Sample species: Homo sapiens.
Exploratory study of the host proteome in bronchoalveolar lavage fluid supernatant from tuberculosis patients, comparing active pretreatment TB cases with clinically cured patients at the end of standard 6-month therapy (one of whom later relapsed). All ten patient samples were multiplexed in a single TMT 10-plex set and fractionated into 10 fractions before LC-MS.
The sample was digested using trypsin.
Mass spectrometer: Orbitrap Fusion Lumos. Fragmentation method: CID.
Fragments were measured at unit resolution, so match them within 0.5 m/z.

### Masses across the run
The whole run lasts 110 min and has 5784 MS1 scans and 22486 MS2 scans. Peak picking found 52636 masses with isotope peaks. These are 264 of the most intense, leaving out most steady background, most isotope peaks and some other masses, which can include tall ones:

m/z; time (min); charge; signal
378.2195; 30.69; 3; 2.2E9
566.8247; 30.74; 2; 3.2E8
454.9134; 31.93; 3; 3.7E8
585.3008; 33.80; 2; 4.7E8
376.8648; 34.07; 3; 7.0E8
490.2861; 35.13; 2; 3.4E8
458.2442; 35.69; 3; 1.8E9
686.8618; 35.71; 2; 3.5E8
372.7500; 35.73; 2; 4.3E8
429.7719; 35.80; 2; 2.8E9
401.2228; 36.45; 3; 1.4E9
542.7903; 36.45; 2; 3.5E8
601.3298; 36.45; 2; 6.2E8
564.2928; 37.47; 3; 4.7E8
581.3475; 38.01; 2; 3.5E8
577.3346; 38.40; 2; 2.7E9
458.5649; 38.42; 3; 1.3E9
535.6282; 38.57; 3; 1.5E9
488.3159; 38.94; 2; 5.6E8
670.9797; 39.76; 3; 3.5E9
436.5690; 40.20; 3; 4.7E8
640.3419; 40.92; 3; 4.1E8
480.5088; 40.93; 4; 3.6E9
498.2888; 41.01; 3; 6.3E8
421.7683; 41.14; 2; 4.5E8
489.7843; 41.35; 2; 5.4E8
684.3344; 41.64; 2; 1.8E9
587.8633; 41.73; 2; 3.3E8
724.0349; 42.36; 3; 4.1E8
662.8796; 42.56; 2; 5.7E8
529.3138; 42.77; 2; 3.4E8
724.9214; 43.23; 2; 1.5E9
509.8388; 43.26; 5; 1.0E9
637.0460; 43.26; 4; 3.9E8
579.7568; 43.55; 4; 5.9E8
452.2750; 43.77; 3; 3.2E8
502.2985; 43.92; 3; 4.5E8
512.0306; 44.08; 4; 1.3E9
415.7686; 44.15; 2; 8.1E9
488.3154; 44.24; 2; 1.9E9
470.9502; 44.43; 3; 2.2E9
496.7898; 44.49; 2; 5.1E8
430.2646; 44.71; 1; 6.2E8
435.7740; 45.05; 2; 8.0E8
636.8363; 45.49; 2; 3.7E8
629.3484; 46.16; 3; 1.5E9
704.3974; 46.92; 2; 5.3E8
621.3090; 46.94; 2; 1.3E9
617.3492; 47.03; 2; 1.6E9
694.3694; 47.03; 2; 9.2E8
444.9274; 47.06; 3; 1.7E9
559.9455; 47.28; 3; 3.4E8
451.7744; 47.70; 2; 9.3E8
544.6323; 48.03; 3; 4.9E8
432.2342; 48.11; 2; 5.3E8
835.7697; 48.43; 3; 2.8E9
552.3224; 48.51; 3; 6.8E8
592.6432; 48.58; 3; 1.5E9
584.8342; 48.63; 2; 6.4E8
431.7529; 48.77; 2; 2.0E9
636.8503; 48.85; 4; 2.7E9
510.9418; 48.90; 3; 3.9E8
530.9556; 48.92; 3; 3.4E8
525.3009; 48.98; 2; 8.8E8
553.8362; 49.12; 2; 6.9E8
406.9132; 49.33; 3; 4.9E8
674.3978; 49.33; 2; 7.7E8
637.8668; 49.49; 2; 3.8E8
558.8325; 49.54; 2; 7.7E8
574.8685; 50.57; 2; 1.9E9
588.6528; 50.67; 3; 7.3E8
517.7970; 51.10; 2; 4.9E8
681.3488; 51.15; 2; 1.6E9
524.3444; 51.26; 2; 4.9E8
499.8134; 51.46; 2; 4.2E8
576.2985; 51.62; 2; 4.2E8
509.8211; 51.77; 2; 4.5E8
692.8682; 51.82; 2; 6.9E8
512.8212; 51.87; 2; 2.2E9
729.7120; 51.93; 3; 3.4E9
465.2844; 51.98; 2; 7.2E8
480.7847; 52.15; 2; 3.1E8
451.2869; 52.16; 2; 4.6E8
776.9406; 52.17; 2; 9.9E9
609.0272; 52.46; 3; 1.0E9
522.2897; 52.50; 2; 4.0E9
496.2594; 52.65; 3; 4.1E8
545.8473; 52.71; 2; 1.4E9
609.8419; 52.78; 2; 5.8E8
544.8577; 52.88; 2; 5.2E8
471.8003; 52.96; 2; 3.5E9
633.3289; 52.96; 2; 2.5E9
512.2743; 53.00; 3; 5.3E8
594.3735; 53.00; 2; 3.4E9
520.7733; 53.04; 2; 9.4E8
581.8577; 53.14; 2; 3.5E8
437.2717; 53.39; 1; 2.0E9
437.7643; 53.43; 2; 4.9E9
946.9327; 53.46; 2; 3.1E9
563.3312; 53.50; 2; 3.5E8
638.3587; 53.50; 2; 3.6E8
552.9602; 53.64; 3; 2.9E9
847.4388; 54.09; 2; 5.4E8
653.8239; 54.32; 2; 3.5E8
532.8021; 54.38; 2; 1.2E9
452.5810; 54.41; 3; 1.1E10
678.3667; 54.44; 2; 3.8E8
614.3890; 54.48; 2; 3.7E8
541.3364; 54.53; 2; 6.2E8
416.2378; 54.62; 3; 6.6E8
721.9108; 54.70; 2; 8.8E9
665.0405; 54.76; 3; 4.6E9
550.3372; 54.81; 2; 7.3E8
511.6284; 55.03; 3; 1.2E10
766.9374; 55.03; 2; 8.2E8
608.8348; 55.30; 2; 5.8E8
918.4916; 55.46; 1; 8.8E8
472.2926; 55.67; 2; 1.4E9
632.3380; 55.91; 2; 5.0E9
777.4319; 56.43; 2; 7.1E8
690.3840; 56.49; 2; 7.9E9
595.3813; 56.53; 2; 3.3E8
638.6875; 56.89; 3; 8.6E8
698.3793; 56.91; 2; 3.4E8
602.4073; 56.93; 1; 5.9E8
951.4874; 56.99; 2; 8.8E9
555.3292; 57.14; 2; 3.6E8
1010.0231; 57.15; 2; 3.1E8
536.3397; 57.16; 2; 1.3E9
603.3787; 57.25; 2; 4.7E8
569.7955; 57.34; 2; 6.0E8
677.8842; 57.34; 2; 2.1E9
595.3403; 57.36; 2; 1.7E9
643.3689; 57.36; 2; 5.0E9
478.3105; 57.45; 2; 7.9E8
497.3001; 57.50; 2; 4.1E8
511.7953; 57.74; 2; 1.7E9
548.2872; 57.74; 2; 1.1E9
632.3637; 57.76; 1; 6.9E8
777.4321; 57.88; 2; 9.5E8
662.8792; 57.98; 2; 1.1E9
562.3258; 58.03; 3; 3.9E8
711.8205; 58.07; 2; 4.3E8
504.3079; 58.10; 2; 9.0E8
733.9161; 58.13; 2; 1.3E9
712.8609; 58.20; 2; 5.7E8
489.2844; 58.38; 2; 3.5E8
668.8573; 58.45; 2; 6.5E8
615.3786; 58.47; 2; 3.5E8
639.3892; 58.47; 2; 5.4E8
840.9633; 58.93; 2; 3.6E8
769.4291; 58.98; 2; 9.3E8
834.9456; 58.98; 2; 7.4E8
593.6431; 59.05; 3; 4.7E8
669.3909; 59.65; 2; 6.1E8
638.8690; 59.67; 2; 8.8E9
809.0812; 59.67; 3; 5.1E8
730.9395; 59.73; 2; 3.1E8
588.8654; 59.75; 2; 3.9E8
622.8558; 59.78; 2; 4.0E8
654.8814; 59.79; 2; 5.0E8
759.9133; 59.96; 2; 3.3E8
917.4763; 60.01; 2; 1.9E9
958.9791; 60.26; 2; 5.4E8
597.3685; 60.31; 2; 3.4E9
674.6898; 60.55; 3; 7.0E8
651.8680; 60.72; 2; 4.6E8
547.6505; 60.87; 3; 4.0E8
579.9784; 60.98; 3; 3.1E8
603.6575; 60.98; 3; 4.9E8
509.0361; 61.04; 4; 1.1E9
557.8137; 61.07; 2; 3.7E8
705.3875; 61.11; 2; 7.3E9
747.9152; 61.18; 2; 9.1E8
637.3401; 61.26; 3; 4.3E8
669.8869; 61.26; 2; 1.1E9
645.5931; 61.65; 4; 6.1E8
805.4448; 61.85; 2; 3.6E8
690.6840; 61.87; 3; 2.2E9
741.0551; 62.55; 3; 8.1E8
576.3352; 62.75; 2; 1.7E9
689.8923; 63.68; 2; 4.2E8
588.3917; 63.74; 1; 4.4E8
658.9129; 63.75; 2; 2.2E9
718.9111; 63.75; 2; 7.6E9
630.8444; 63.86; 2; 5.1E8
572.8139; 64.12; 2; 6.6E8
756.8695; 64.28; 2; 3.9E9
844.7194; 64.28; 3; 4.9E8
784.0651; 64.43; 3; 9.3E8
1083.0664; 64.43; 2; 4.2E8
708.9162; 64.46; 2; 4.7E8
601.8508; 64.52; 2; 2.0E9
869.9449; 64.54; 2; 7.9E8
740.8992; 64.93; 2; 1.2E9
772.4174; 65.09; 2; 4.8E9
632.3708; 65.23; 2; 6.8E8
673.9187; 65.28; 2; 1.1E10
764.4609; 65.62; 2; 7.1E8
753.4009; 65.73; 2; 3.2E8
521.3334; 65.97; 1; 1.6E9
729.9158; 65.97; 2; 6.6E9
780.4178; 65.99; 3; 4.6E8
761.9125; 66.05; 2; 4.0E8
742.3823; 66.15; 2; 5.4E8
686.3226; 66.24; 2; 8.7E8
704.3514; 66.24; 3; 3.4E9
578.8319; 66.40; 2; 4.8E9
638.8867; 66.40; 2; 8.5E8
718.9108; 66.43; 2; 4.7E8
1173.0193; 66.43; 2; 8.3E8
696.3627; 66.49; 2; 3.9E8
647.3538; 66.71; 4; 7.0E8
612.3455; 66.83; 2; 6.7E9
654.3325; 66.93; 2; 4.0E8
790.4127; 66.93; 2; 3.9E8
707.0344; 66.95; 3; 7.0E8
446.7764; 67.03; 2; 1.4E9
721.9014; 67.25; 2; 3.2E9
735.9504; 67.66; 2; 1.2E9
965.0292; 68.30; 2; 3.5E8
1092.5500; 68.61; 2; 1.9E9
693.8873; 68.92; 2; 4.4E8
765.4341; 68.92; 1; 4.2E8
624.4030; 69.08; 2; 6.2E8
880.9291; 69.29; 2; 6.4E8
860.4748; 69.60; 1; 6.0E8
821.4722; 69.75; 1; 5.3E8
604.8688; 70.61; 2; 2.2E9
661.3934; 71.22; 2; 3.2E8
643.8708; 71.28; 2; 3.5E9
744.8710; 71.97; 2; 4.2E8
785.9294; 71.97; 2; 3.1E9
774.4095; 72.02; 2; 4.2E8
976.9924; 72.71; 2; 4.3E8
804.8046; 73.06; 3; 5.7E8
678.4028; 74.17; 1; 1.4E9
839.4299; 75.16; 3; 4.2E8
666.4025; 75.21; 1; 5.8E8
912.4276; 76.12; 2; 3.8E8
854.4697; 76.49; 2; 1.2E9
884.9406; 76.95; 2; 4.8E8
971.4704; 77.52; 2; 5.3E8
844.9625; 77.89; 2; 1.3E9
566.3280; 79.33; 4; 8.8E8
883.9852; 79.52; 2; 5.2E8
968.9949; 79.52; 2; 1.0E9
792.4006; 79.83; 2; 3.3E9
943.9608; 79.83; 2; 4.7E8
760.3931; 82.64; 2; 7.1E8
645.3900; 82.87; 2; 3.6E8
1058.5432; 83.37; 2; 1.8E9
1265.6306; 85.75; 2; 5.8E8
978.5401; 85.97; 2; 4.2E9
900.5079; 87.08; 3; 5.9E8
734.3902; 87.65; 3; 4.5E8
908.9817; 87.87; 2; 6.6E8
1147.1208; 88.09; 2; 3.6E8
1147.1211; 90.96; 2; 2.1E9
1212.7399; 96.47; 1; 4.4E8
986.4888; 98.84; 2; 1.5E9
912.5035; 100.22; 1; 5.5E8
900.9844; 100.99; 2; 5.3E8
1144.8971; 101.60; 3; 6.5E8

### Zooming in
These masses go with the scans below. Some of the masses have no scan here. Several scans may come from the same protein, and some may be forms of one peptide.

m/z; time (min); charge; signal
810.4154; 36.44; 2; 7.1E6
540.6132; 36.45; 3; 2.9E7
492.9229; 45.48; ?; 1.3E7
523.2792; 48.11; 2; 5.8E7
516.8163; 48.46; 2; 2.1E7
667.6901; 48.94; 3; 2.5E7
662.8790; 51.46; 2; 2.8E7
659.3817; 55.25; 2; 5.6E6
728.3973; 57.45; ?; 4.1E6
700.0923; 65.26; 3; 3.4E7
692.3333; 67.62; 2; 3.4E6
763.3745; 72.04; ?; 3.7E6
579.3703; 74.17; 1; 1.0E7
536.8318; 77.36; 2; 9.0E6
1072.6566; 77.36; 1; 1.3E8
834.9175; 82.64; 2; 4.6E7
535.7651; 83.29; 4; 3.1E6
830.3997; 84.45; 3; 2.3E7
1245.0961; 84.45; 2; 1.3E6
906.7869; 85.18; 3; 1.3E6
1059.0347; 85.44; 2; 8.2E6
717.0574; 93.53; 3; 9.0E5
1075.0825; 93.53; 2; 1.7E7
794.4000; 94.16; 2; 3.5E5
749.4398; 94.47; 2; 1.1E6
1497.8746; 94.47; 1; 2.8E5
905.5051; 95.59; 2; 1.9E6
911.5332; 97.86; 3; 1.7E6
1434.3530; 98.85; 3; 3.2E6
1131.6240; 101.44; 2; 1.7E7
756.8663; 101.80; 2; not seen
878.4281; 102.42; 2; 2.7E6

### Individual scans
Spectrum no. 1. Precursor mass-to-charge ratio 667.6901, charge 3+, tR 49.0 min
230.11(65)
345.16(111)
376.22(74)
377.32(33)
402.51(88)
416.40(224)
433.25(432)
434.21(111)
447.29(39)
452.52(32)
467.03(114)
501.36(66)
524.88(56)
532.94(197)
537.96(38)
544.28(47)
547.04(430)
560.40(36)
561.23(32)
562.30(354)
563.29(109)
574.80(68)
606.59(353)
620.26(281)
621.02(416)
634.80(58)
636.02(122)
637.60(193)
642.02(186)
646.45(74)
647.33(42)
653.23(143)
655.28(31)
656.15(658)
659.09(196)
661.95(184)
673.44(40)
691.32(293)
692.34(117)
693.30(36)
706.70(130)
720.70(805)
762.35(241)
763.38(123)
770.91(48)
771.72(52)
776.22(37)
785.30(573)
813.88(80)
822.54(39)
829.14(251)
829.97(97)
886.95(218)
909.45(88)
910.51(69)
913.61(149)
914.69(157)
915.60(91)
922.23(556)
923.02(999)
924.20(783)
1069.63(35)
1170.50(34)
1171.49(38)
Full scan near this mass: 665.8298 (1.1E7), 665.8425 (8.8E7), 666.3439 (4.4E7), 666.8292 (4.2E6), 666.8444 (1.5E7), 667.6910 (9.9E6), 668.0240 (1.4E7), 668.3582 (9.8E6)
Peaks accounted for: 376.22: y1 | 433.25: y2 | 562.30: y3 | 691.32: y4 | 762.35: y5 | 909.45: y6 | 1069.63: y7 | 1170.50: y8 | 829.14: y10(2+) | 345.16: b1 | 416.40: b3(2+) | 467.03: b4(2+) | 547.04: b5(2+) | 620.26: b6(2+) | 656.15: b7(2+) | 720.70: b8(2+) | 785.30: b9(2+) | 813.88: b10(2+) | 544.28: y3-H2O | 673.44: y4-H2O | 661.95: precursor-H2O(3+) | 434.21: y2 13C | 563.29: y3 13C | 692.34: y4 13C | 763.38: y5 13C
Likeliest peptide: [TMT6plex]-DK[TMT6plex]ETC[Carbamidomethyl]FAEEGK[TMT6plex], probability 0.99
Source protein: Albumin (ALB, P02768)

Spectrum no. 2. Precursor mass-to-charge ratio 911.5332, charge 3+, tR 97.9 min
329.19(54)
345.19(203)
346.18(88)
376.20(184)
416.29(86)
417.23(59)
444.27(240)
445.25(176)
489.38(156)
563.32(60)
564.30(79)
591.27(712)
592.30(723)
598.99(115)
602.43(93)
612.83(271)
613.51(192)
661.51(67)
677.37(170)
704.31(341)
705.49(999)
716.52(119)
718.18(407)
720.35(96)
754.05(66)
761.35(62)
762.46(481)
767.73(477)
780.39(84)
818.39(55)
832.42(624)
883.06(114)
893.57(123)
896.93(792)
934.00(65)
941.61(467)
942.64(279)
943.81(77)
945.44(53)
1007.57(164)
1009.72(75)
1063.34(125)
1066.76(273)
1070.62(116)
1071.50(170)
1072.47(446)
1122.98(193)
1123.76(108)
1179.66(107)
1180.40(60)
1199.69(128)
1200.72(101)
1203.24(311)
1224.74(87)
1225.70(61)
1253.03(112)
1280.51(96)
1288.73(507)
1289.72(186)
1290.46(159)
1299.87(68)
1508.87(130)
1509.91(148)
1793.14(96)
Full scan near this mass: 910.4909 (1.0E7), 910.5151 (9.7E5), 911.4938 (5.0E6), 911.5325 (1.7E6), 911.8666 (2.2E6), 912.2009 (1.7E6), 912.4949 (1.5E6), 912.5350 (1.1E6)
Peaks accounted for: 376.20: y1 | 489.38: y2 | 602.43: y3 | 716.52: y4 | 941.61: y6 | 1070.62: y7 | 1199.69: y8 | 1508.87: y11 | 934.00: y12(2+) | 1007.57: y13(2+) | 1071.50: y14(2+) | 329.19: b1 | 591.27: b3 | 720.35: b4 | 1224.74: b6 | 612.83: b6(2+) | 661.51: b7(2+) | 718.18: b8(2+) | 767.73: b9(2+) | 832.42: b10(2+) | 896.93: b11(2+) | 945.44: b12(2+) | 1122.98: b15(2+) | 563.32: a3 | 942.64: y6 13C | 1200.72: y8 13C | 1225.70: b6 13C | 1509.91: y11 13C
Likeliest peptide: [TMT6plex]-VFDEFK[TMT6plex]PLVEEPQNLIK[TMT6plex], probability 0.99
Source protein: Albumin (ALB, P02768)

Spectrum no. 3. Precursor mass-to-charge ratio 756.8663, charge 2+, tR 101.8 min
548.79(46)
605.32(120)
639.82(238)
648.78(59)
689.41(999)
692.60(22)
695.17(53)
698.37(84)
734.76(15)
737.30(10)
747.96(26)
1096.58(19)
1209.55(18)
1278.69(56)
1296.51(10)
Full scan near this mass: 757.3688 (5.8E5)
Peaks accounted for: 695.17: y6 | 689.41: b4 | 1096.58: b7 | 1209.55: b8 | 1296.51: b9 | 1278.69: b9-H2O | 747.96: precursor-H2O(2+)
Likeliest peptide: [TMT6plex]-MPC[Carbamidomethyl]AEDYLSVV, probability 0.99
Source protein: Albumin (ALB, P02768)

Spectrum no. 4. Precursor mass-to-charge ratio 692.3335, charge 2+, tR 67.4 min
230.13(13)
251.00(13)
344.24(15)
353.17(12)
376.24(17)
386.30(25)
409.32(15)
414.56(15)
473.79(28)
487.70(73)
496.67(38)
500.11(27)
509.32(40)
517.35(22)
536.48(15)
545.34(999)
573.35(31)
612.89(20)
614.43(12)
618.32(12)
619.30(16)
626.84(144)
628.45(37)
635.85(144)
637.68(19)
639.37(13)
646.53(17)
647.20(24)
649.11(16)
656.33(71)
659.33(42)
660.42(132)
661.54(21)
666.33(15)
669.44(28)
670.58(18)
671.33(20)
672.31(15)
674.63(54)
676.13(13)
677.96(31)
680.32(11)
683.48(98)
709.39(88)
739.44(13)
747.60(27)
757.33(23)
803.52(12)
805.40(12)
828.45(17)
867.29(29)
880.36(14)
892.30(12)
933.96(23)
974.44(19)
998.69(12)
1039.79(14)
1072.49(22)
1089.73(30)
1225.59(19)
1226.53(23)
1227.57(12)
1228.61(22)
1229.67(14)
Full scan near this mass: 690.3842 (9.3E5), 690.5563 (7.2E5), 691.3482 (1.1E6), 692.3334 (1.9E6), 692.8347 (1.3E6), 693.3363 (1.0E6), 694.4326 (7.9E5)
Peaks accounted for: 867.29: y7 | 386.30: b1 | 517.35: b2 | 1089.73: b7 | 545.34: b7(2+) | 626.84: b8(2+) | 757.33: b4-NH3 | 1072.49: b7-NH3 | 683.48: precursor-H2O(2+)
Likeliest peptide: [TMT6plex]-RMPC[Carbamidomethyl]AEDYL, probability 0.99
Source protein: Albumin (ALB, P02768)

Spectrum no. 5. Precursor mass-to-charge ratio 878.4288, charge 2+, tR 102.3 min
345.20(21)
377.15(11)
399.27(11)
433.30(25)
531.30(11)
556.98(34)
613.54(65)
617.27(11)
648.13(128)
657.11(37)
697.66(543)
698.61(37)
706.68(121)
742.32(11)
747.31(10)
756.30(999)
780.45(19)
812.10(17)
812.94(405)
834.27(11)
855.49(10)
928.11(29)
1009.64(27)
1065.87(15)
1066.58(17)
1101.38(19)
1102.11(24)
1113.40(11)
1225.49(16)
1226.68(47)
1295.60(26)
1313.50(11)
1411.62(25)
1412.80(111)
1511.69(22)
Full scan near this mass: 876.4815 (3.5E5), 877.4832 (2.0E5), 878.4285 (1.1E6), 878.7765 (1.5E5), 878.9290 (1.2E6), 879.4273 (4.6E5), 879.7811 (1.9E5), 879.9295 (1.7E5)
Peaks accounted for: 345.20: y3 | 531.30: y5 | 1225.49: b8 | 1411.62: b10 | 1295.60: b9-NH3
Likeliest peptide: [TMT6plex]-M[Oxidation]PC[Carbamidomethyl]AEDYLSVVLN, probability 0.85; something else, probability 0.15
Source protein: Albumin (ALB, P02768)

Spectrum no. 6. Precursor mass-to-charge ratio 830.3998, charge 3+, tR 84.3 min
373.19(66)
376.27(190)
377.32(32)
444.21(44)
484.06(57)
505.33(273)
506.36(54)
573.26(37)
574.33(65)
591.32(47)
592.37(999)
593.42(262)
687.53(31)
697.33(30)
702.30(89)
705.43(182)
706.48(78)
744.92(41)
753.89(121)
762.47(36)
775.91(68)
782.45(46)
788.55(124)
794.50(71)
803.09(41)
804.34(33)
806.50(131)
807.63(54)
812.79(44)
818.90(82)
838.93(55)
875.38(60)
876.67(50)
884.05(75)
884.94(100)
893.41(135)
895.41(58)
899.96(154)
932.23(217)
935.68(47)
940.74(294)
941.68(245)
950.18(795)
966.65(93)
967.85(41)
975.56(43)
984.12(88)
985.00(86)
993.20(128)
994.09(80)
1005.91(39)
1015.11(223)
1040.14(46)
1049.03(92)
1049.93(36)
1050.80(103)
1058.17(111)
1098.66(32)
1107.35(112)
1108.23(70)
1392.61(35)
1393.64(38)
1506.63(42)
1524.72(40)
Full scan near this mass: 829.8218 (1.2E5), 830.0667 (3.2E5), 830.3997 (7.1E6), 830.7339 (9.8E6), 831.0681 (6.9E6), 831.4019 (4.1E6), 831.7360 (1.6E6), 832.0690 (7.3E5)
Peaks accounted for: 376.27: y1 | 505.33: y2 | 592.37: y3 | 705.43: y4 | 806.50: y5 | 966.65: y6 | 702.30: y10(2+) | 950.18: y14(2+) | 1107.35: y17(2+) | 591.32: b5 | 762.47: b13(2+) | 993.20: b17(2+) | 687.53: y4-H2O | 788.55: y5-H2O | 373.19: b3-H2O | 444.21: b4-H2O | 573.26: b5-H2O | 1392.61: b12-H2O | 1506.63: b13-NH3 | 884.05: b15-H2O(2+) | 984.12: b17-H2O(2+) | 377.32: y1 13C | 506.36: y2 13C | 593.42: y3 13C | 706.48: y4 13C | 807.63: y5 13C
Likeliest peptide: EFNAETFTFHADIC[Carbamidomethyl]TLSEK[TMT6plex], probability 0.99
Source protein: Albumin (ALB, P02768)

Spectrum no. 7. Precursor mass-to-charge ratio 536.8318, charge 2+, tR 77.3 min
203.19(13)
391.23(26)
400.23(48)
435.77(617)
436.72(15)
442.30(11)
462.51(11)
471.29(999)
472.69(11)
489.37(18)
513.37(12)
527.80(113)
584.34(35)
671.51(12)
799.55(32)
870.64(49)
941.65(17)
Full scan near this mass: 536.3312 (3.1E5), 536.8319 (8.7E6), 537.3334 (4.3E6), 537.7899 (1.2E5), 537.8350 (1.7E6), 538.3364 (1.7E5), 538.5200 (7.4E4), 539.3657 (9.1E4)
Peaks accounted for: 203.19: y2 | 513.37: b3 | 584.34: b4 | 671.51: b5 | 799.55: b6 | 870.64: b7 | 941.65: b8 | 471.29: y5-H2O | 527.80: precursor-H2O(2+)
Likeliest peptide: [TMT6plex]-LVAASQAAL, probability 0.99
Source protein: Albumin (ALB, P02768)

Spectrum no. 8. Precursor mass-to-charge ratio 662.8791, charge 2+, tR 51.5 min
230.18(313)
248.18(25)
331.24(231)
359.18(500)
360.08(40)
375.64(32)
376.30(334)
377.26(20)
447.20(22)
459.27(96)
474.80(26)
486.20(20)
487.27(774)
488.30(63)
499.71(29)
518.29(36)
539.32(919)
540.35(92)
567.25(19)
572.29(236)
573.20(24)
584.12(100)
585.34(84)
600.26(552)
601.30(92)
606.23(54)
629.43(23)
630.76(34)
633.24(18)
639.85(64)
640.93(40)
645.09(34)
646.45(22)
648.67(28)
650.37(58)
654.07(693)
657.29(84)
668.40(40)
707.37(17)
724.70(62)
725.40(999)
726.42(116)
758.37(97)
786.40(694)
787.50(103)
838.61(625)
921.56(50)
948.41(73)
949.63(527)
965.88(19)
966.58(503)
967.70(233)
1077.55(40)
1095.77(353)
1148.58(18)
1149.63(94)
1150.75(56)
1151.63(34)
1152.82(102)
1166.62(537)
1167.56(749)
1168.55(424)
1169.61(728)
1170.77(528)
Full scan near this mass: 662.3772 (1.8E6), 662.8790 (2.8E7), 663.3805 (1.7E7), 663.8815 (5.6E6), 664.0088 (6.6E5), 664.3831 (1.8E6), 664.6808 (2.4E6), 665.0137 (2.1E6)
Peaks accounted for: 376.30: y1 | 539.32: y2 | 668.40: y3 | 725.40: y4 | 838.61: y5 | 966.58: y6 | 359.18: b1 | 487.27: b2 | 600.26: b3 | 657.29: b4 | 786.40: b5 | 650.37: y3-H2O | 707.37: y4-H2O | 474.80: y6-H2O(2+) | 331.24: a1 | 459.27: a2 | 572.29: a3 | 629.43: a4 | 758.37: a5 | 921.56: a6 | 654.07: precursor-H2O(2+) | 360.08: b1 13C | 377.26: y1 13C | 488.30: b2 13C | 540.35: y2 13C | 601.30: b3 13C | 726.42: y4 13C | 787.50: b5 13C | 967.70: y6 13C
Likeliest peptide: [TMT6plex]-EQLGEYK[TMT6plex], probability 0.99
Source protein: Albumin (ALB, P02768)

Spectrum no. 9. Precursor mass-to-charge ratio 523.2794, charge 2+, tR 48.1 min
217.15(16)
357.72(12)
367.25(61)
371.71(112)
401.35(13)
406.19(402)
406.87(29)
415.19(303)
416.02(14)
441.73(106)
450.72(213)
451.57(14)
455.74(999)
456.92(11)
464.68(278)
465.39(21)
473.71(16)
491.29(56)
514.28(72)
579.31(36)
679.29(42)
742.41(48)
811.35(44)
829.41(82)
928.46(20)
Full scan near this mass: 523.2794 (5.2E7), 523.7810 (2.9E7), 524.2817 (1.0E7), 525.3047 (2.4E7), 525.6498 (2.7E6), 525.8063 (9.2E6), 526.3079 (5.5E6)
Peaks accounted for: 217.15: y2 | 679.29: y6 | 367.25: b1 | 579.31: b3 | 742.41: b4 | 371.71: b4(2+) | 829.41: b5 | 415.19: b5(2+) | 928.46: b6 | 464.68: b6(2+) | 811.35: b5-H2O | 406.19: b5-H2O(2+) | 455.74: b6-H2O(2+) | 514.28: precursor-H2O(2+)
Likeliest peptide: [TMT6plex]-HPDYSVV, probability 0.99
Source protein: Albumin (ALB, P02768)

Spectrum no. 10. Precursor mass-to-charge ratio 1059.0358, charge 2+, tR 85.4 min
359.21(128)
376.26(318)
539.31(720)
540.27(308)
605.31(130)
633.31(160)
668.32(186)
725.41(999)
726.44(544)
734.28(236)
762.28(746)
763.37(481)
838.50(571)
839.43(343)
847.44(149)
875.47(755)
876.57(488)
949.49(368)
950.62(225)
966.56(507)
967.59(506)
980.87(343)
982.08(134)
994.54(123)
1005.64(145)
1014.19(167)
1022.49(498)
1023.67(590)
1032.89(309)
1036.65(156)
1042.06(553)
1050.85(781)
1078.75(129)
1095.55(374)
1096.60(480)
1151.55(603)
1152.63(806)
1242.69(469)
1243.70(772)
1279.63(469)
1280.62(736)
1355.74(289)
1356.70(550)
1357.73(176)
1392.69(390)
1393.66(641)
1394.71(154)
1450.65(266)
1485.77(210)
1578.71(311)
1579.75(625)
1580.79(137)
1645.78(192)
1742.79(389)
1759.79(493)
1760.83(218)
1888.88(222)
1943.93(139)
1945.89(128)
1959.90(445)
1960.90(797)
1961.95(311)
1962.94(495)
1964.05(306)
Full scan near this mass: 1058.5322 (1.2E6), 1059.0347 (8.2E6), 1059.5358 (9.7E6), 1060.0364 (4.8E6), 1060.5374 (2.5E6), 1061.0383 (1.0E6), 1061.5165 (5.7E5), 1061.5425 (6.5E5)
Against scan 8, the neutral mass is about 792.31 Da heavier. Shared peaks include that scan's y1, y2, y3, y4, y5 and y6. Shifted by that mass: scan 8's b1 to 1151.55 (b7 here), b2 to 1279.63 (b8 here), b3 to 1392.69 (b9 here), b5 to 1578.71 (b11 here).
Peaks accounted for: 376.26: y1 | 539.31: y2 | 668.32: y3 | 725.41: y4 | 838.50: y5 | 966.56: y6 | 1095.55: y7 | 1242.69: y8 | 1355.74: y9 | 359.21: b1 | 633.31: b3 | 762.28: b4 | 875.47: b5 | 1022.49: b6 | 1151.55: b7 | 1279.63: b8 | 1392.69: b9 | 1578.71: b11 | 605.31: a3 | 734.28: a4 | 847.44: a5 | 994.54: a6 | 540.27: y2 13C | 726.44: y4 13C | 763.37: b4 13C | 839.43: y5 13C | 876.57: b5 13C
Likeliest peptide: [TMT6plex]-Q[Deamidated]NC[Carbamidomethyl]ELFEQLGEYK[TMT6plex], probability 0.70; [TMT6plex]-QN[Deamidated]C[Carbamidomethyl]ELFEQLGEYK[TMT6plex], probability 0.30
Source protein: Albumin (ALB, P02768)

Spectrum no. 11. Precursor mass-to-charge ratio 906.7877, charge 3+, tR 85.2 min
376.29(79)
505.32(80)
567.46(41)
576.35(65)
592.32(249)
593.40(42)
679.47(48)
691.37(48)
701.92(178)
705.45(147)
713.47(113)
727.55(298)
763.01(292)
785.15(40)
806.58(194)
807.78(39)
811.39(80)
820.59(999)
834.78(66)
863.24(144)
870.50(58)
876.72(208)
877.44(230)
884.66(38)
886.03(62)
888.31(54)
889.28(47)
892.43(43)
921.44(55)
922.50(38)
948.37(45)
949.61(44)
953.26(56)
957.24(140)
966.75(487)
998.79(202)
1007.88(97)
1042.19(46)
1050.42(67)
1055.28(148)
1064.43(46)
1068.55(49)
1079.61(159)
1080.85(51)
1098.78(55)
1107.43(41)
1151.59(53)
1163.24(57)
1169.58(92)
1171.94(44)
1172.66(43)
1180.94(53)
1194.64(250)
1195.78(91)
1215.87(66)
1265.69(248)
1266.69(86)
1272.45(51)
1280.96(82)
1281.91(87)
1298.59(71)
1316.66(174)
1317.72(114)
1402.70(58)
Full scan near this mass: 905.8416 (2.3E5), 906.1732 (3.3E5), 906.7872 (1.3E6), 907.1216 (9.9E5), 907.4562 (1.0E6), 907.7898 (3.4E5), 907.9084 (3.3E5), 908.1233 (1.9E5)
Against scan 6, the neutral mass is about 229.16 Da heavier. Shared peaks include scan 6's y1, y2, y3, y4, y5, y6 and y10(2+).
Peaks accounted for: 376.29: y1 | 505.32: y2 | 592.32: y3 | 705.45: y4 | 806.58: y5 | 966.75: y6 | 1079.61: y7 | 1194.64: y8 | 1265.69: y9 | 1402.70: y10 | 701.92: y10(2+) | 691.37: b4 | 921.44: b6 | 1068.55: b7 | 1169.58: b8 | 1316.66: b9 | 727.55: b10(2+) | 763.01: b11(2+) | 820.59: b12(2+) | 957.24: b14(2+) | 1007.88: b15(2+) | 1151.59: b8-H2O | 811.39: b12-H2O(2+) | 1055.28: b16-H2O(2+) | 593.40: y3 13C | 807.78: y5 13C | 922.50: b6 13C | 1195.78: y8 13C | 1266.69: y9 13C | 1317.72: b9 13C
Likeliest peptide: [TMT6plex]-EFNAETFTFHADIC[Carbamidomethyl]TLSEK[TMT6plex], probability 0.99
Source protein: Albumin (ALB, P02768)

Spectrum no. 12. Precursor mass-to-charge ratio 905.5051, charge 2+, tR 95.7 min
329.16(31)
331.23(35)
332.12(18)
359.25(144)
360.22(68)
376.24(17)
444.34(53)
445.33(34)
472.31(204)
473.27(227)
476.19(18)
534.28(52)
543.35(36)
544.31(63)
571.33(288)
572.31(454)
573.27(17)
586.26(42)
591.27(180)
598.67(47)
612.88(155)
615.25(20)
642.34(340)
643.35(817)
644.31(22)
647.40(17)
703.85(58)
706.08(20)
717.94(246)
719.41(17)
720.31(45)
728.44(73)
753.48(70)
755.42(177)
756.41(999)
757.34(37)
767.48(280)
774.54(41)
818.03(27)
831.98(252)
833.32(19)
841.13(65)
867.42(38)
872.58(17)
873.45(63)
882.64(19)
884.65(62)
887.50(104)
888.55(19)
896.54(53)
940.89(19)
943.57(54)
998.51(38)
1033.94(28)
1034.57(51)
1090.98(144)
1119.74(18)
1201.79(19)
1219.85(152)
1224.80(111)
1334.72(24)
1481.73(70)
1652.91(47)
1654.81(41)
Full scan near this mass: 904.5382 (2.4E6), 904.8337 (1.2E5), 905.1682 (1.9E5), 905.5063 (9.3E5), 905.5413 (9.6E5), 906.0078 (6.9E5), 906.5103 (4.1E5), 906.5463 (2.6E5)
Against scan 2, this peptide measures about 922.58 Da lighter. The peaks in common include that scan's b1, b3, b4, b6, b6(2+), b8(2+), b9(2+) and b10(2+). Moved by the same mass: that scan's y11 to 586.26 (y5 here).
Peaks accounted for: 376.24: y3 | 586.26: y5 | 943.57: y6 | 1090.98: y7 | 1219.85: y8 | 1334.72: y9 | 1481.73: y10 | 329.16: b1 | 591.27: b3 | 720.31: b4 | 867.42: b5 | 1224.80: b6 | 612.88: b6(2+) | 717.94: b8(2+) | 767.48: b9(2+) | 831.98: b10(2+) | 359.25: y3-NH3 | 1201.79: y8-H2O | 472.31: y6(2+) or y4-NH3 | 896.54: precursor-H2O(2+)
Likeliest peptide: [TMT6plex]-VFDEFK[TMT6plex]PLVEE, probability 0.99
Source protein: Albumin (ALB, P02768)

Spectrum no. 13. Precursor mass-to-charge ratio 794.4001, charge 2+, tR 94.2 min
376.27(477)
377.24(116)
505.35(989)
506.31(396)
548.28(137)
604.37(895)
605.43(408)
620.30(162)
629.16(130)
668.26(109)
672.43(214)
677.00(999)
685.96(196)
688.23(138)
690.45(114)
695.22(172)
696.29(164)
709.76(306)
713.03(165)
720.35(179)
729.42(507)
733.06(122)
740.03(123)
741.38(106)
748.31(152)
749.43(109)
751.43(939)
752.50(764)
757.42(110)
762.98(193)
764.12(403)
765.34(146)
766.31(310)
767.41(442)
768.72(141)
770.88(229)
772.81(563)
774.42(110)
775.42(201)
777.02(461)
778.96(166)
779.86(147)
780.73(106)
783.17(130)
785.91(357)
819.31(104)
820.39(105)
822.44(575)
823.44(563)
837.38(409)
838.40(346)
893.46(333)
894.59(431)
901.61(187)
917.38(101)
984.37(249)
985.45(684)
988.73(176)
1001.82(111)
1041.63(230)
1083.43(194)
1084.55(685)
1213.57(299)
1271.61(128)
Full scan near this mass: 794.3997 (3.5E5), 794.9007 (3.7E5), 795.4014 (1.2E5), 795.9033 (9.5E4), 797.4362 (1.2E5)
Peaks accounted for: 376.27: y1 | 505.35: y2 | 604.37: y3 | 751.43: y4 | 822.44: y5 | 893.46: y6 | 548.28: b5 | 695.22: b6 | 766.31: b7 | 837.38: b8 | 984.37: b9 | 1083.43: b10 | 748.31: b7-H2O | 819.31: b8-H2O | 377.24: y1 13C | 506.31: y2 13C | 605.43: y3 13C
Likeliest peptide: AVM[Oxidation]DDFAAFVEK[TMT6plex], probability 0.99
Source protein: Albumin (ALB, P02768)

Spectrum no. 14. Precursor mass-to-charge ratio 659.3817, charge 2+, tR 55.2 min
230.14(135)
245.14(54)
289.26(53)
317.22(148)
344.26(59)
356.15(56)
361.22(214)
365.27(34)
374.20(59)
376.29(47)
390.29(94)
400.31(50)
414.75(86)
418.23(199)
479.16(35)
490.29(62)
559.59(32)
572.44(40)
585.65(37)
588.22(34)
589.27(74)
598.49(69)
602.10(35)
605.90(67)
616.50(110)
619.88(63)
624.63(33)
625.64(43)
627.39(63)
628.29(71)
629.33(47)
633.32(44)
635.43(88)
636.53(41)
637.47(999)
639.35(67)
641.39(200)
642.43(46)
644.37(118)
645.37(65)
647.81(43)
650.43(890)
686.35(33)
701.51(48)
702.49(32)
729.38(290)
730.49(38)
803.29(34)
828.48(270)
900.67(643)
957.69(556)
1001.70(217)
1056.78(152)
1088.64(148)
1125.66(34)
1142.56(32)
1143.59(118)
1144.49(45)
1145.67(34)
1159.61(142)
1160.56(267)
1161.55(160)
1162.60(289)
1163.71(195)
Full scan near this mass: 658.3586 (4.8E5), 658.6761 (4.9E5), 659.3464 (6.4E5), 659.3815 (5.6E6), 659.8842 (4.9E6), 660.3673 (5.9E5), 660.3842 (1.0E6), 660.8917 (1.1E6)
Peaks accounted for: 361.22: y3 | 490.29: y4 | 589.27: y5 | 900.67: y8 | 1001.70: y9 | 317.22: b1 | 418.23: b2 | 616.50: b4 | 729.38: b5 | 828.48: b6 | 957.69: b7 | 1056.78: b8 | 1143.59: b9 | 245.14: y2-NH3 | 344.26: y3-NH3 | 400.31: b2-H2O | 598.49: b4-H2O | 1125.66: b9-H2O | 289.26: a1 | 390.29: a2 | 701.51: a5 | 650.43: precursor-H2O(2+) | 730.49: b5 13C | 1144.49: b9 13C
Likeliest peptide: [TMT6plex]-STPTLVEVSR, probability 0.99
Source protein: Albumin (ALB, P02768)

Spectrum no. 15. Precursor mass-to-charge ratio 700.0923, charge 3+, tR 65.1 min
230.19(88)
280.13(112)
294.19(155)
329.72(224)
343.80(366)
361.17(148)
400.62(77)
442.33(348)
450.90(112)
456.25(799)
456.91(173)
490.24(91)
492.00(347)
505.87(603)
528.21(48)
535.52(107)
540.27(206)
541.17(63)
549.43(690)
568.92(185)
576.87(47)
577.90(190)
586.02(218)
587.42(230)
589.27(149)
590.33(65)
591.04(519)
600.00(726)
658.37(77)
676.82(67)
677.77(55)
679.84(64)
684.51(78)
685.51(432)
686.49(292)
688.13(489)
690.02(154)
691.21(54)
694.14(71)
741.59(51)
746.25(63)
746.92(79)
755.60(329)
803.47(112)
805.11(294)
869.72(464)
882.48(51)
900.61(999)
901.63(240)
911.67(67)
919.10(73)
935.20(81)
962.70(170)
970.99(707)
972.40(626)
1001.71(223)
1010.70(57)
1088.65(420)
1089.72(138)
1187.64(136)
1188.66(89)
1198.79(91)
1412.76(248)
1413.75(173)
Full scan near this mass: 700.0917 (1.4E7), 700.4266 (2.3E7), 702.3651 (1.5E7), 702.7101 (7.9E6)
Against scan 14, this peptide measures about 780.51 Da heavier. Recurring here: scan 14's y3, y4, y5, y8 and y9. Shifted by that mass: scan 14's b2 to 1198.79 (b7 here).
Peaks accounted for: 361.17: y3 | 490.24: y4 | 589.27: y5 | 803.47: y7 | 900.61: y8 | 450.90: y8(2+) | 1001.71: y9 | 1088.65: y10 | 1187.64: y11 | 658.37: y12(2+) | 1412.76: y13 | 587.42: b1 | 294.19: b1(2+) | 343.80: b2(2+) | 911.67: b4 | 456.25: b4(2+) | 1010.70: b5 | 505.87: b5(2+) | 549.43: b6(2+) | 1198.79: b7 | 600.00: b7(2+) | 805.11: b11(2+) | 869.72: b12(2+) | 919.10: b13(2+) | 962.70: b14(2+) | 684.51: y6-H2O | 882.48: y8-H2O | 591.04: b7-H2O(2+) | 690.02: b9-H2O(2+) | 755.60: a3 or b10(2+) | 694.14: precursor-H2O(3+) | 590.33: y5 13C | 901.63: y8 13C | 1089.72: y10 13C | 1188.66: y11 13C | 1413.75: y13 13C
Likeliest peptide: [TMT6plex]-K[TMT6plex]VPQVSTPTLVEVSR, probability 0.99
Source protein: Albumin (ALB, P02768)

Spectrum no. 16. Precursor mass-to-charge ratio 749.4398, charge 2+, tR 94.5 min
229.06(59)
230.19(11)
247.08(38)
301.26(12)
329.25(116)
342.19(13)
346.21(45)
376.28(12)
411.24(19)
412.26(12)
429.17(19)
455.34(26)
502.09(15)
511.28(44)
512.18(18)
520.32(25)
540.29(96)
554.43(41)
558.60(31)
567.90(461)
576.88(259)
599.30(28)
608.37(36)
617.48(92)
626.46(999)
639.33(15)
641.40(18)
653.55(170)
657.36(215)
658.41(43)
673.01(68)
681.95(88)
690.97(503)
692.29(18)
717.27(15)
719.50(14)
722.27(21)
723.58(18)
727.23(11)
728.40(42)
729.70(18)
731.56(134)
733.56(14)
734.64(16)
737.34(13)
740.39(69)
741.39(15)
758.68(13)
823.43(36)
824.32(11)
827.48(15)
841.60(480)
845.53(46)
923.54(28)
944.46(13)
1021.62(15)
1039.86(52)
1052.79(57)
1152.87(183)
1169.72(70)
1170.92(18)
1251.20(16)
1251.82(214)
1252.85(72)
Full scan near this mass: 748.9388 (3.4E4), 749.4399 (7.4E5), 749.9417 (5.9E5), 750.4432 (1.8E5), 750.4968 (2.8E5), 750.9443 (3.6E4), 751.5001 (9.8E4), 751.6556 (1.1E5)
Peaks accounted for: 247.08: y2 | 346.21: y3 | 657.36: y6 | 845.53: y8 | 1169.72: y11 | 329.25: b1 | 554.43: b3 | 653.55: b4 | 841.60: b6 | 1039.86: b8 | 1152.87: b9 | 1251.82: b10 | 229.06: y2-H2O | 823.43: b6-H2O | 658.41: y6 13C | 824.32: b6-H2O 13C | 1170.92: y11 13C | 1252.85: b10 13C
Likeliest peptide: [TMT6plex]-VPQVSTPTLVEV, probability 0.99
Source protein: Albumin (ALB, P02768)

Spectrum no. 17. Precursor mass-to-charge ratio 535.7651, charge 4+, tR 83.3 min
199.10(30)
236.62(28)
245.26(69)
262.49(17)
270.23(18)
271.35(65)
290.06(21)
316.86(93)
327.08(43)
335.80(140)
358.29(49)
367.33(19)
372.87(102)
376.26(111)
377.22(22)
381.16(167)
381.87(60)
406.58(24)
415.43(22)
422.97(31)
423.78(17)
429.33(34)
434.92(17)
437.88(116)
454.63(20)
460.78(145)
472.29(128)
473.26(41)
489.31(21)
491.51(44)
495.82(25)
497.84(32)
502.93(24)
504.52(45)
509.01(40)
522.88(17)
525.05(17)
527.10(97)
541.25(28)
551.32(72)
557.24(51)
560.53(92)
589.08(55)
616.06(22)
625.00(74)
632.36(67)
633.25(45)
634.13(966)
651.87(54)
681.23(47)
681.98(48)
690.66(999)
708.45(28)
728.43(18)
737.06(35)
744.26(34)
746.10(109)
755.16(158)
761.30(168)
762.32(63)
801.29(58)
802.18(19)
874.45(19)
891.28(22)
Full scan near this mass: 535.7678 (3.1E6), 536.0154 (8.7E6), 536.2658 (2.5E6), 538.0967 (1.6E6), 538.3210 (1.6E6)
Peaks accounted for: 376.26: y1 | 560.53: y7(2+) | 634.13: y8(2+) | 690.66: y9(2+) | 755.16: y10(2+) | 472.29: b2 | 632.36: b3 | 316.86: b3(2+) | 761.30: b4 | 381.16: b4(2+) | 874.45: b5 | 437.88: b5(2+) | 746.10: y10-H2O(2+) | 377.22: y1 13C | 473.26: b2 13C | 762.32: b4 13C
Likeliest peptide: [TMT6plex]-QNC[Carbamidomethyl]ELFEQLGEYK[TMT6plex], carrying an aluminium ion in place of three protons (+23.958 Da) at an undetermined site, probability 0.90
Source protein: Albumin (ALB, P02768)

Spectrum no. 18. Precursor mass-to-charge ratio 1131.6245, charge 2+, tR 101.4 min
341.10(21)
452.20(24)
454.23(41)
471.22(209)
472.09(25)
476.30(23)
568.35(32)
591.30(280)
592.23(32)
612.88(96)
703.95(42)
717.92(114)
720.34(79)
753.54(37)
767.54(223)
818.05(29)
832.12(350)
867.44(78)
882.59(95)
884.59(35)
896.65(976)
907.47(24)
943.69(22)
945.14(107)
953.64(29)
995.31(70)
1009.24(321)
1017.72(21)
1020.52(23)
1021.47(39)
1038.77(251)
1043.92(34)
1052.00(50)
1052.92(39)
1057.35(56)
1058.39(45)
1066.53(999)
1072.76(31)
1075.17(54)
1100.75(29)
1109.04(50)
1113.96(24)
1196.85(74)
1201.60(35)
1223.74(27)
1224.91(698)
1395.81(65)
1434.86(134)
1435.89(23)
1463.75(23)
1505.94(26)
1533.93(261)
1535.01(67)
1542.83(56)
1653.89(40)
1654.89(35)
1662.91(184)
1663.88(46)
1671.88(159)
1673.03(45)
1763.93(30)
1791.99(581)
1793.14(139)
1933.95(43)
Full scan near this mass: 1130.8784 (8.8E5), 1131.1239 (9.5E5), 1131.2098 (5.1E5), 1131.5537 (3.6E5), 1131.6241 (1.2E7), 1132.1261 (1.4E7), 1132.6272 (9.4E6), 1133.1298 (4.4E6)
Against scan 12, the neutral mass is about 452.24 Da heavier. Shared peaks include that scan's b3, b4, b5, b6, b8(2+), b9(2+) and b10(2+). Moved by the same mass: scan 12's y6 to 1395.81 (y10 here), y7 to 1542.83 (y11 here), y8 to 1671.88 (y12 here), y10 to 1933.95 (y14 here).
Peaks accounted for: 471.22: y4 | 1395.81: y10 | 1542.83: y11 | 1671.88: y12 | 1933.95: y14 | 476.30: b2 | 591.30: b3 | 720.34: b4 | 867.44: b5 | 1224.91: b6 | 1434.86: b8 | 717.92: b8(2+) | 1533.93: b9 | 767.54: b9(2+) | 1662.91: b10 | 832.12: b10(2+) | 1791.99: b11 | 896.65: b11(2+) | 945.14: b12(2+) | 1009.24: b13(2+) | 1066.53: b14(2+) | 454.23: y4-NH3 | 1020.52: y9-H2O | 1021.47: y9-NH3 | 1653.89: y12-H2O | 1505.94: a9 | 1763.93: a11 | 472.09: y4 13C | 592.23: b3 13C | 1435.89: b8 13C | 1535.01: b9 13C | 1663.88: b10 13C | 1673.03: y12 13C | 1793.14: b11 13C
Likeliest peptide: [TMT6plex]-VFDEFK[TMT6plex]PLVEEPQNL, probability 0.99
Source protein: Albumin (ALB, P02768)

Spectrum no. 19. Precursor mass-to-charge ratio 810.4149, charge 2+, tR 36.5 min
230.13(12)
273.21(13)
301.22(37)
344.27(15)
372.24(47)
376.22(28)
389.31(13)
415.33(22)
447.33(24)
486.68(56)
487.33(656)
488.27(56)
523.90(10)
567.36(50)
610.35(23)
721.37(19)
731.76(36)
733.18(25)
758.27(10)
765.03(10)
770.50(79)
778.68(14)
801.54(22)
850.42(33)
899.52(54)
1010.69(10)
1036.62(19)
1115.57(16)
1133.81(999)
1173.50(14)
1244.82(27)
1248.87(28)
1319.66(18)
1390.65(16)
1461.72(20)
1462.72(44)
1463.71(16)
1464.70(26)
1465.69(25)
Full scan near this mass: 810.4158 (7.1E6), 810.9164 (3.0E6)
Peaks accounted for: 376.22: y1 | 447.33: y2 | 610.35: y3 | 770.50: y4 | 899.52: y5 | 1133.81: y7 | 1248.87: y8 | 301.22: b1 | 372.24: b2 | 487.33: b3 | 721.37: b5 | 850.42: b6 | 1173.50: b8 | 1244.82: b9 | 801.54: precursor-H2O(2+) | 488.27: b3 13C
Likeliest peptide: [TMT6plex]-AADPHEC[Carbamidomethyl]YAK[TMT6plex], probability 0.99
Source protein: Albumin (ALB, P02768)

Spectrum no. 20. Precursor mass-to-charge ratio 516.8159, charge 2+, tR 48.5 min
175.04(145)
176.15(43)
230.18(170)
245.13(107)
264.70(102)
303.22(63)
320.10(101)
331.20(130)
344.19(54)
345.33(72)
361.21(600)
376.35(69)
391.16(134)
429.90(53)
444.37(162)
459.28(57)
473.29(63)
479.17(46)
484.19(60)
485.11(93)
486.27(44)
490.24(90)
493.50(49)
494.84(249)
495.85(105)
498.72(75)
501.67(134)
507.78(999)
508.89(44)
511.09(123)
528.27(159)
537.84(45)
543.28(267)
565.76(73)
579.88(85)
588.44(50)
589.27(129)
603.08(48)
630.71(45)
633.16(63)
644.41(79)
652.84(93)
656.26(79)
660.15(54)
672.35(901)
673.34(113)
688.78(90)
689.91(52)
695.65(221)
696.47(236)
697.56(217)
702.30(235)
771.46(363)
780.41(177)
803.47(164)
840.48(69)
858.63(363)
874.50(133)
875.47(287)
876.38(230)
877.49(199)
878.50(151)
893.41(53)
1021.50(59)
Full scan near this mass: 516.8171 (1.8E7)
Against scan 14, the neutral mass is about 285.13 Da lighter. The peaks in common include that scan's y3, y4 and y5. Shifted by that mass: scan 14's b4 to 331.20 (b1 here), b5 to 444.37 (b2 here), b6 to 543.28 (b3 here), b7 to 672.35 (b4 here), b8 to 771.46 (b5 here).
Peaks accounted for: 175.04: y1 | 361.21: y3 | 490.24: y4 | 589.27: y5 | 702.30: y6 | 331.20: b1 | 444.37: b2 | 543.28: b3 | 672.35: b4 | 771.46: b5 | 858.63: b6 | 245.13: y2-NH3 | 344.19: y3-NH3 | 473.29: y4-NH3 | 840.48: b6-H2O | 303.22: a1 | 644.41: a4 | 507.78: precursor-H2O(2+) | 673.34: b4 13C
Likeliest peptide: [TMT6plex]-TLVEVSR, probability 0.99
Source protein: Albumin (ALB, P02768)

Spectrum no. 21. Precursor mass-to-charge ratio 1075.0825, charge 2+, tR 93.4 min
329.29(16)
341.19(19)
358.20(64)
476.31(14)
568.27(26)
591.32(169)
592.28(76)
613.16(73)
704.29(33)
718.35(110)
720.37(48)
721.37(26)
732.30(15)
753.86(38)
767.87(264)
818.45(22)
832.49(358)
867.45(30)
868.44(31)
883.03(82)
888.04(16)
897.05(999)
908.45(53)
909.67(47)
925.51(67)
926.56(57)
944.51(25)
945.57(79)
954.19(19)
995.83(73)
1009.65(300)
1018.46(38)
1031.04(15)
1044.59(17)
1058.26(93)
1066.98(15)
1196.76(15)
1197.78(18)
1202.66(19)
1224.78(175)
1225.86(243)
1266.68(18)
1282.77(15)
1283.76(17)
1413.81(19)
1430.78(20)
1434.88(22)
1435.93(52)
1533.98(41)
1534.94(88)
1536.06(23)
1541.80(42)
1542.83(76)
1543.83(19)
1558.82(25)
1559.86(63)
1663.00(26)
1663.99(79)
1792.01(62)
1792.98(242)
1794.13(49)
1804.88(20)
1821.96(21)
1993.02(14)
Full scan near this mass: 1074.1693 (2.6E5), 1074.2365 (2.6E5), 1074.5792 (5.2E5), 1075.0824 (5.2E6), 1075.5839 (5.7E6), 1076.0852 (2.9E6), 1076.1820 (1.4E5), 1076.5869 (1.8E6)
Compared with scan 18, this peptide measures about 113.08 Da lighter. Recurring here: scan 18's b5, b6, b8, b8(2+), b9, b9(2+), b10 and b11. Moved by the same mass: scan 18's y4 to 358.20 (y3 here), y12 to 1558.82 (y11 here).
Peaks accounted for: 358.20: y3 | 925.51: y8 | 1558.82: y11 | 329.29: b1 | 476.31: b2 | 591.32: b3 | 720.37: b4 | 867.45: b5 | 1224.78: b6 | 1434.88: b8 | 718.35: b8(2+) | 1533.98: b9 | 767.87: b9(2+) | 1663.00: b10 | 1792.01: b11 | 341.19: y3-NH3 | 908.45: y8-NH3 | 1541.80: y11-NH3 | 592.28: b3 13C | 721.37: b4 13C
Likeliest peptide: [TMT6plex]-VFDEFK[TMT6plex]PLVEEPQN, probability 0.99
Source protein: Albumin (ALB, P02768)

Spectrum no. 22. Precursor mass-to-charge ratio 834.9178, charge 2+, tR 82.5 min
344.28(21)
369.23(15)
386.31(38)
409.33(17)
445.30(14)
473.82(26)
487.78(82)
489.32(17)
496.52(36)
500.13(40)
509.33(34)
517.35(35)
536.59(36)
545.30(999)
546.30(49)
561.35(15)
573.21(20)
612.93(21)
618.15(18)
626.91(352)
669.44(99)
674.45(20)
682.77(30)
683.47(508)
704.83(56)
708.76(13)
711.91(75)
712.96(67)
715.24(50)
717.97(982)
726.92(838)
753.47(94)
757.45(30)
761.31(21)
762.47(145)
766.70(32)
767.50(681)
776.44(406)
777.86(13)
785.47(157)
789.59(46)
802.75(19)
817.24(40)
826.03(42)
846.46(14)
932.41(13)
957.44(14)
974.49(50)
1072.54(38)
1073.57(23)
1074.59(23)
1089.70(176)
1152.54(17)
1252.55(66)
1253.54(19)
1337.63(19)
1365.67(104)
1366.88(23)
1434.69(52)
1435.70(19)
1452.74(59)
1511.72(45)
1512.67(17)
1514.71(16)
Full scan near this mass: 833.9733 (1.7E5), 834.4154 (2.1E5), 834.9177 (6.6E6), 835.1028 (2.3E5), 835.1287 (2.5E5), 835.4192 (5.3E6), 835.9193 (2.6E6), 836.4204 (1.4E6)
Against scan 3, this peptide measures about 156.10 Da heavier. Moved by the same mass: scan 3's b7 to 1252.55 (b8 here), b8 to 1365.67 (b9 here), b9 to 1452.74 (b10 here).
Peaks accounted for: 386.31: b1 | 517.35: b2 | 974.49: b6 | 487.78: b6(2+) | 1089.70: b7 | 545.30: b7(2+) | 1252.55: b8 | 626.91: b8(2+) | 1365.67: b9 | 683.47: b9(2+) | 1452.74: b10 | 726.92: b10(2+) | 776.44: b11(2+) | 757.45: b4-NH3 | 957.44: b6-NH3 | 1072.54: b7-NH3 | 1434.69: b10-H2O | 717.97: b10-H2O(2+) | 767.50: b11-H2O(2+) | 489.32: a2 | 826.03: precursor-H2O(2+) | 1073.57: b7-NH3 13C | 1253.54: b8 13C
Likeliest peptide: [TMT6plex]-RMPC[Carbamidomethyl]AEDYLSVV, probability 0.99
Source protein: Albumin (ALB, P02768)

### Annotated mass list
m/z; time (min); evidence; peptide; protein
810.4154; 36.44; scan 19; [TMT6plex]-AADPHEC[Carbamidomethyl]YAK[TMT6plex]; ALB
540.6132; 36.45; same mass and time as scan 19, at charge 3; [TMT6plex]-AADPHEC[Carbamidomethyl]YAK[TMT6plex]; ALB
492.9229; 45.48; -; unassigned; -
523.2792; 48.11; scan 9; [TMT6plex]-HPDYSVV; ALB
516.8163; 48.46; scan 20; [TMT6plex]-TLVEVSR; ALB
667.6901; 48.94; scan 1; [TMT6plex]-DK[TMT6plex]ETC[Carbamidomethyl]FAEEGK[TMT6plex]; ALB
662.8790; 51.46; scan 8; [TMT6plex]-EQLGEYK[TMT6plex]; ALB
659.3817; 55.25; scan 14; [TMT6plex]-STPTLVEVSR; ALB
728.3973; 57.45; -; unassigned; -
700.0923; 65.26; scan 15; [TMT6plex]-K[TMT6plex]VPQVSTPTLVEVSR; ALB
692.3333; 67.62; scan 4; [TMT6plex]-RMPC[Carbamidomethyl]AEDYL; ALB
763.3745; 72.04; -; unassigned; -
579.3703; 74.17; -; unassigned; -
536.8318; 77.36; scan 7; [TMT6plex]-LVAASQAAL; ALB
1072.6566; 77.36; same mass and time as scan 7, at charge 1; [TMT6plex]-LVAASQAAL; ALB
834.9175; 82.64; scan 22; [TMT6plex]-RMPC[Carbamidomethyl]AEDYLSVV; ALB
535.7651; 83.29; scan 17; [TMT6plex]-QNC[Carbamidomethyl]ELFEQLGEYK[TMT6plex] with an aluminium ion in place of three protons (+23.958 Da) (unlocalised); ALB
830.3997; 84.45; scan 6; EFNAETFTFHADIC[Carbamidomethyl]TLSEK[TMT6plex]; ALB
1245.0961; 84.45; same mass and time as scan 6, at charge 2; EFNAETFTFHADIC[Carbamidomethyl]TLSEK[TMT6plex]; ALB
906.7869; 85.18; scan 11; [TMT6plex]-EFNAETFTFHADIC[Carbamidomethyl]TLSEK[TMT6plex]; ALB
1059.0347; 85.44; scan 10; [TMT6plex]-Q[Deamidated]NC[Carbamidomethyl]ELFEQLGEYK[TMT6plex] (site uncertain); ALB
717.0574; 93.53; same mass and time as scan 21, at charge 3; [TMT6plex]-VFDEFK[TMT6plex]PLVEEPQN; ALB
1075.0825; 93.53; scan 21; [TMT6plex]-VFDEFK[TMT6plex]PLVEEPQN; ALB
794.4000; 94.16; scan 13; AVM[Oxidation]DDFAAFVEK[TMT6plex]; ALB
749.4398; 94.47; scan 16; [TMT6plex]-VPQVSTPTLVEV; ALB
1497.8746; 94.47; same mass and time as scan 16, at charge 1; [TMT6plex]-VPQVSTPTLVEV; ALB
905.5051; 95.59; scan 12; [TMT6plex]-VFDEFK[TMT6plex]PLVEE; ALB
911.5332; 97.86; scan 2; [TMT6plex]-VFDEFK[TMT6plex]PLVEEPQNLIK[TMT6plex]; ALB
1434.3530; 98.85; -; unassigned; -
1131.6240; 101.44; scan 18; [TMT6plex]-VFDEFK[TMT6plex]PLVEEPQNL; ALB
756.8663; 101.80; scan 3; [TMT6plex]-MPC[Carbamidomethyl]AEDYLSVV; ALB
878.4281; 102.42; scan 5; [TMT6plex]-M[Oxidation]PC[Carbamidomethyl]AEDYLSVVLN; ALB

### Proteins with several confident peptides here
- Scans 1, 2, 3, 4, 5, 6, 7, 8, 9, 10, 11, 12, 13, 14, 15, 16, 17, 18, 19, 20, 21 and 22: 20 peptides of Albumin (ALB, P02768). These scans cover residues 362-368, 387-426, 438-452, 469-482, 525-543, 570-581, 587-597 and 599-607 of its 609 residues.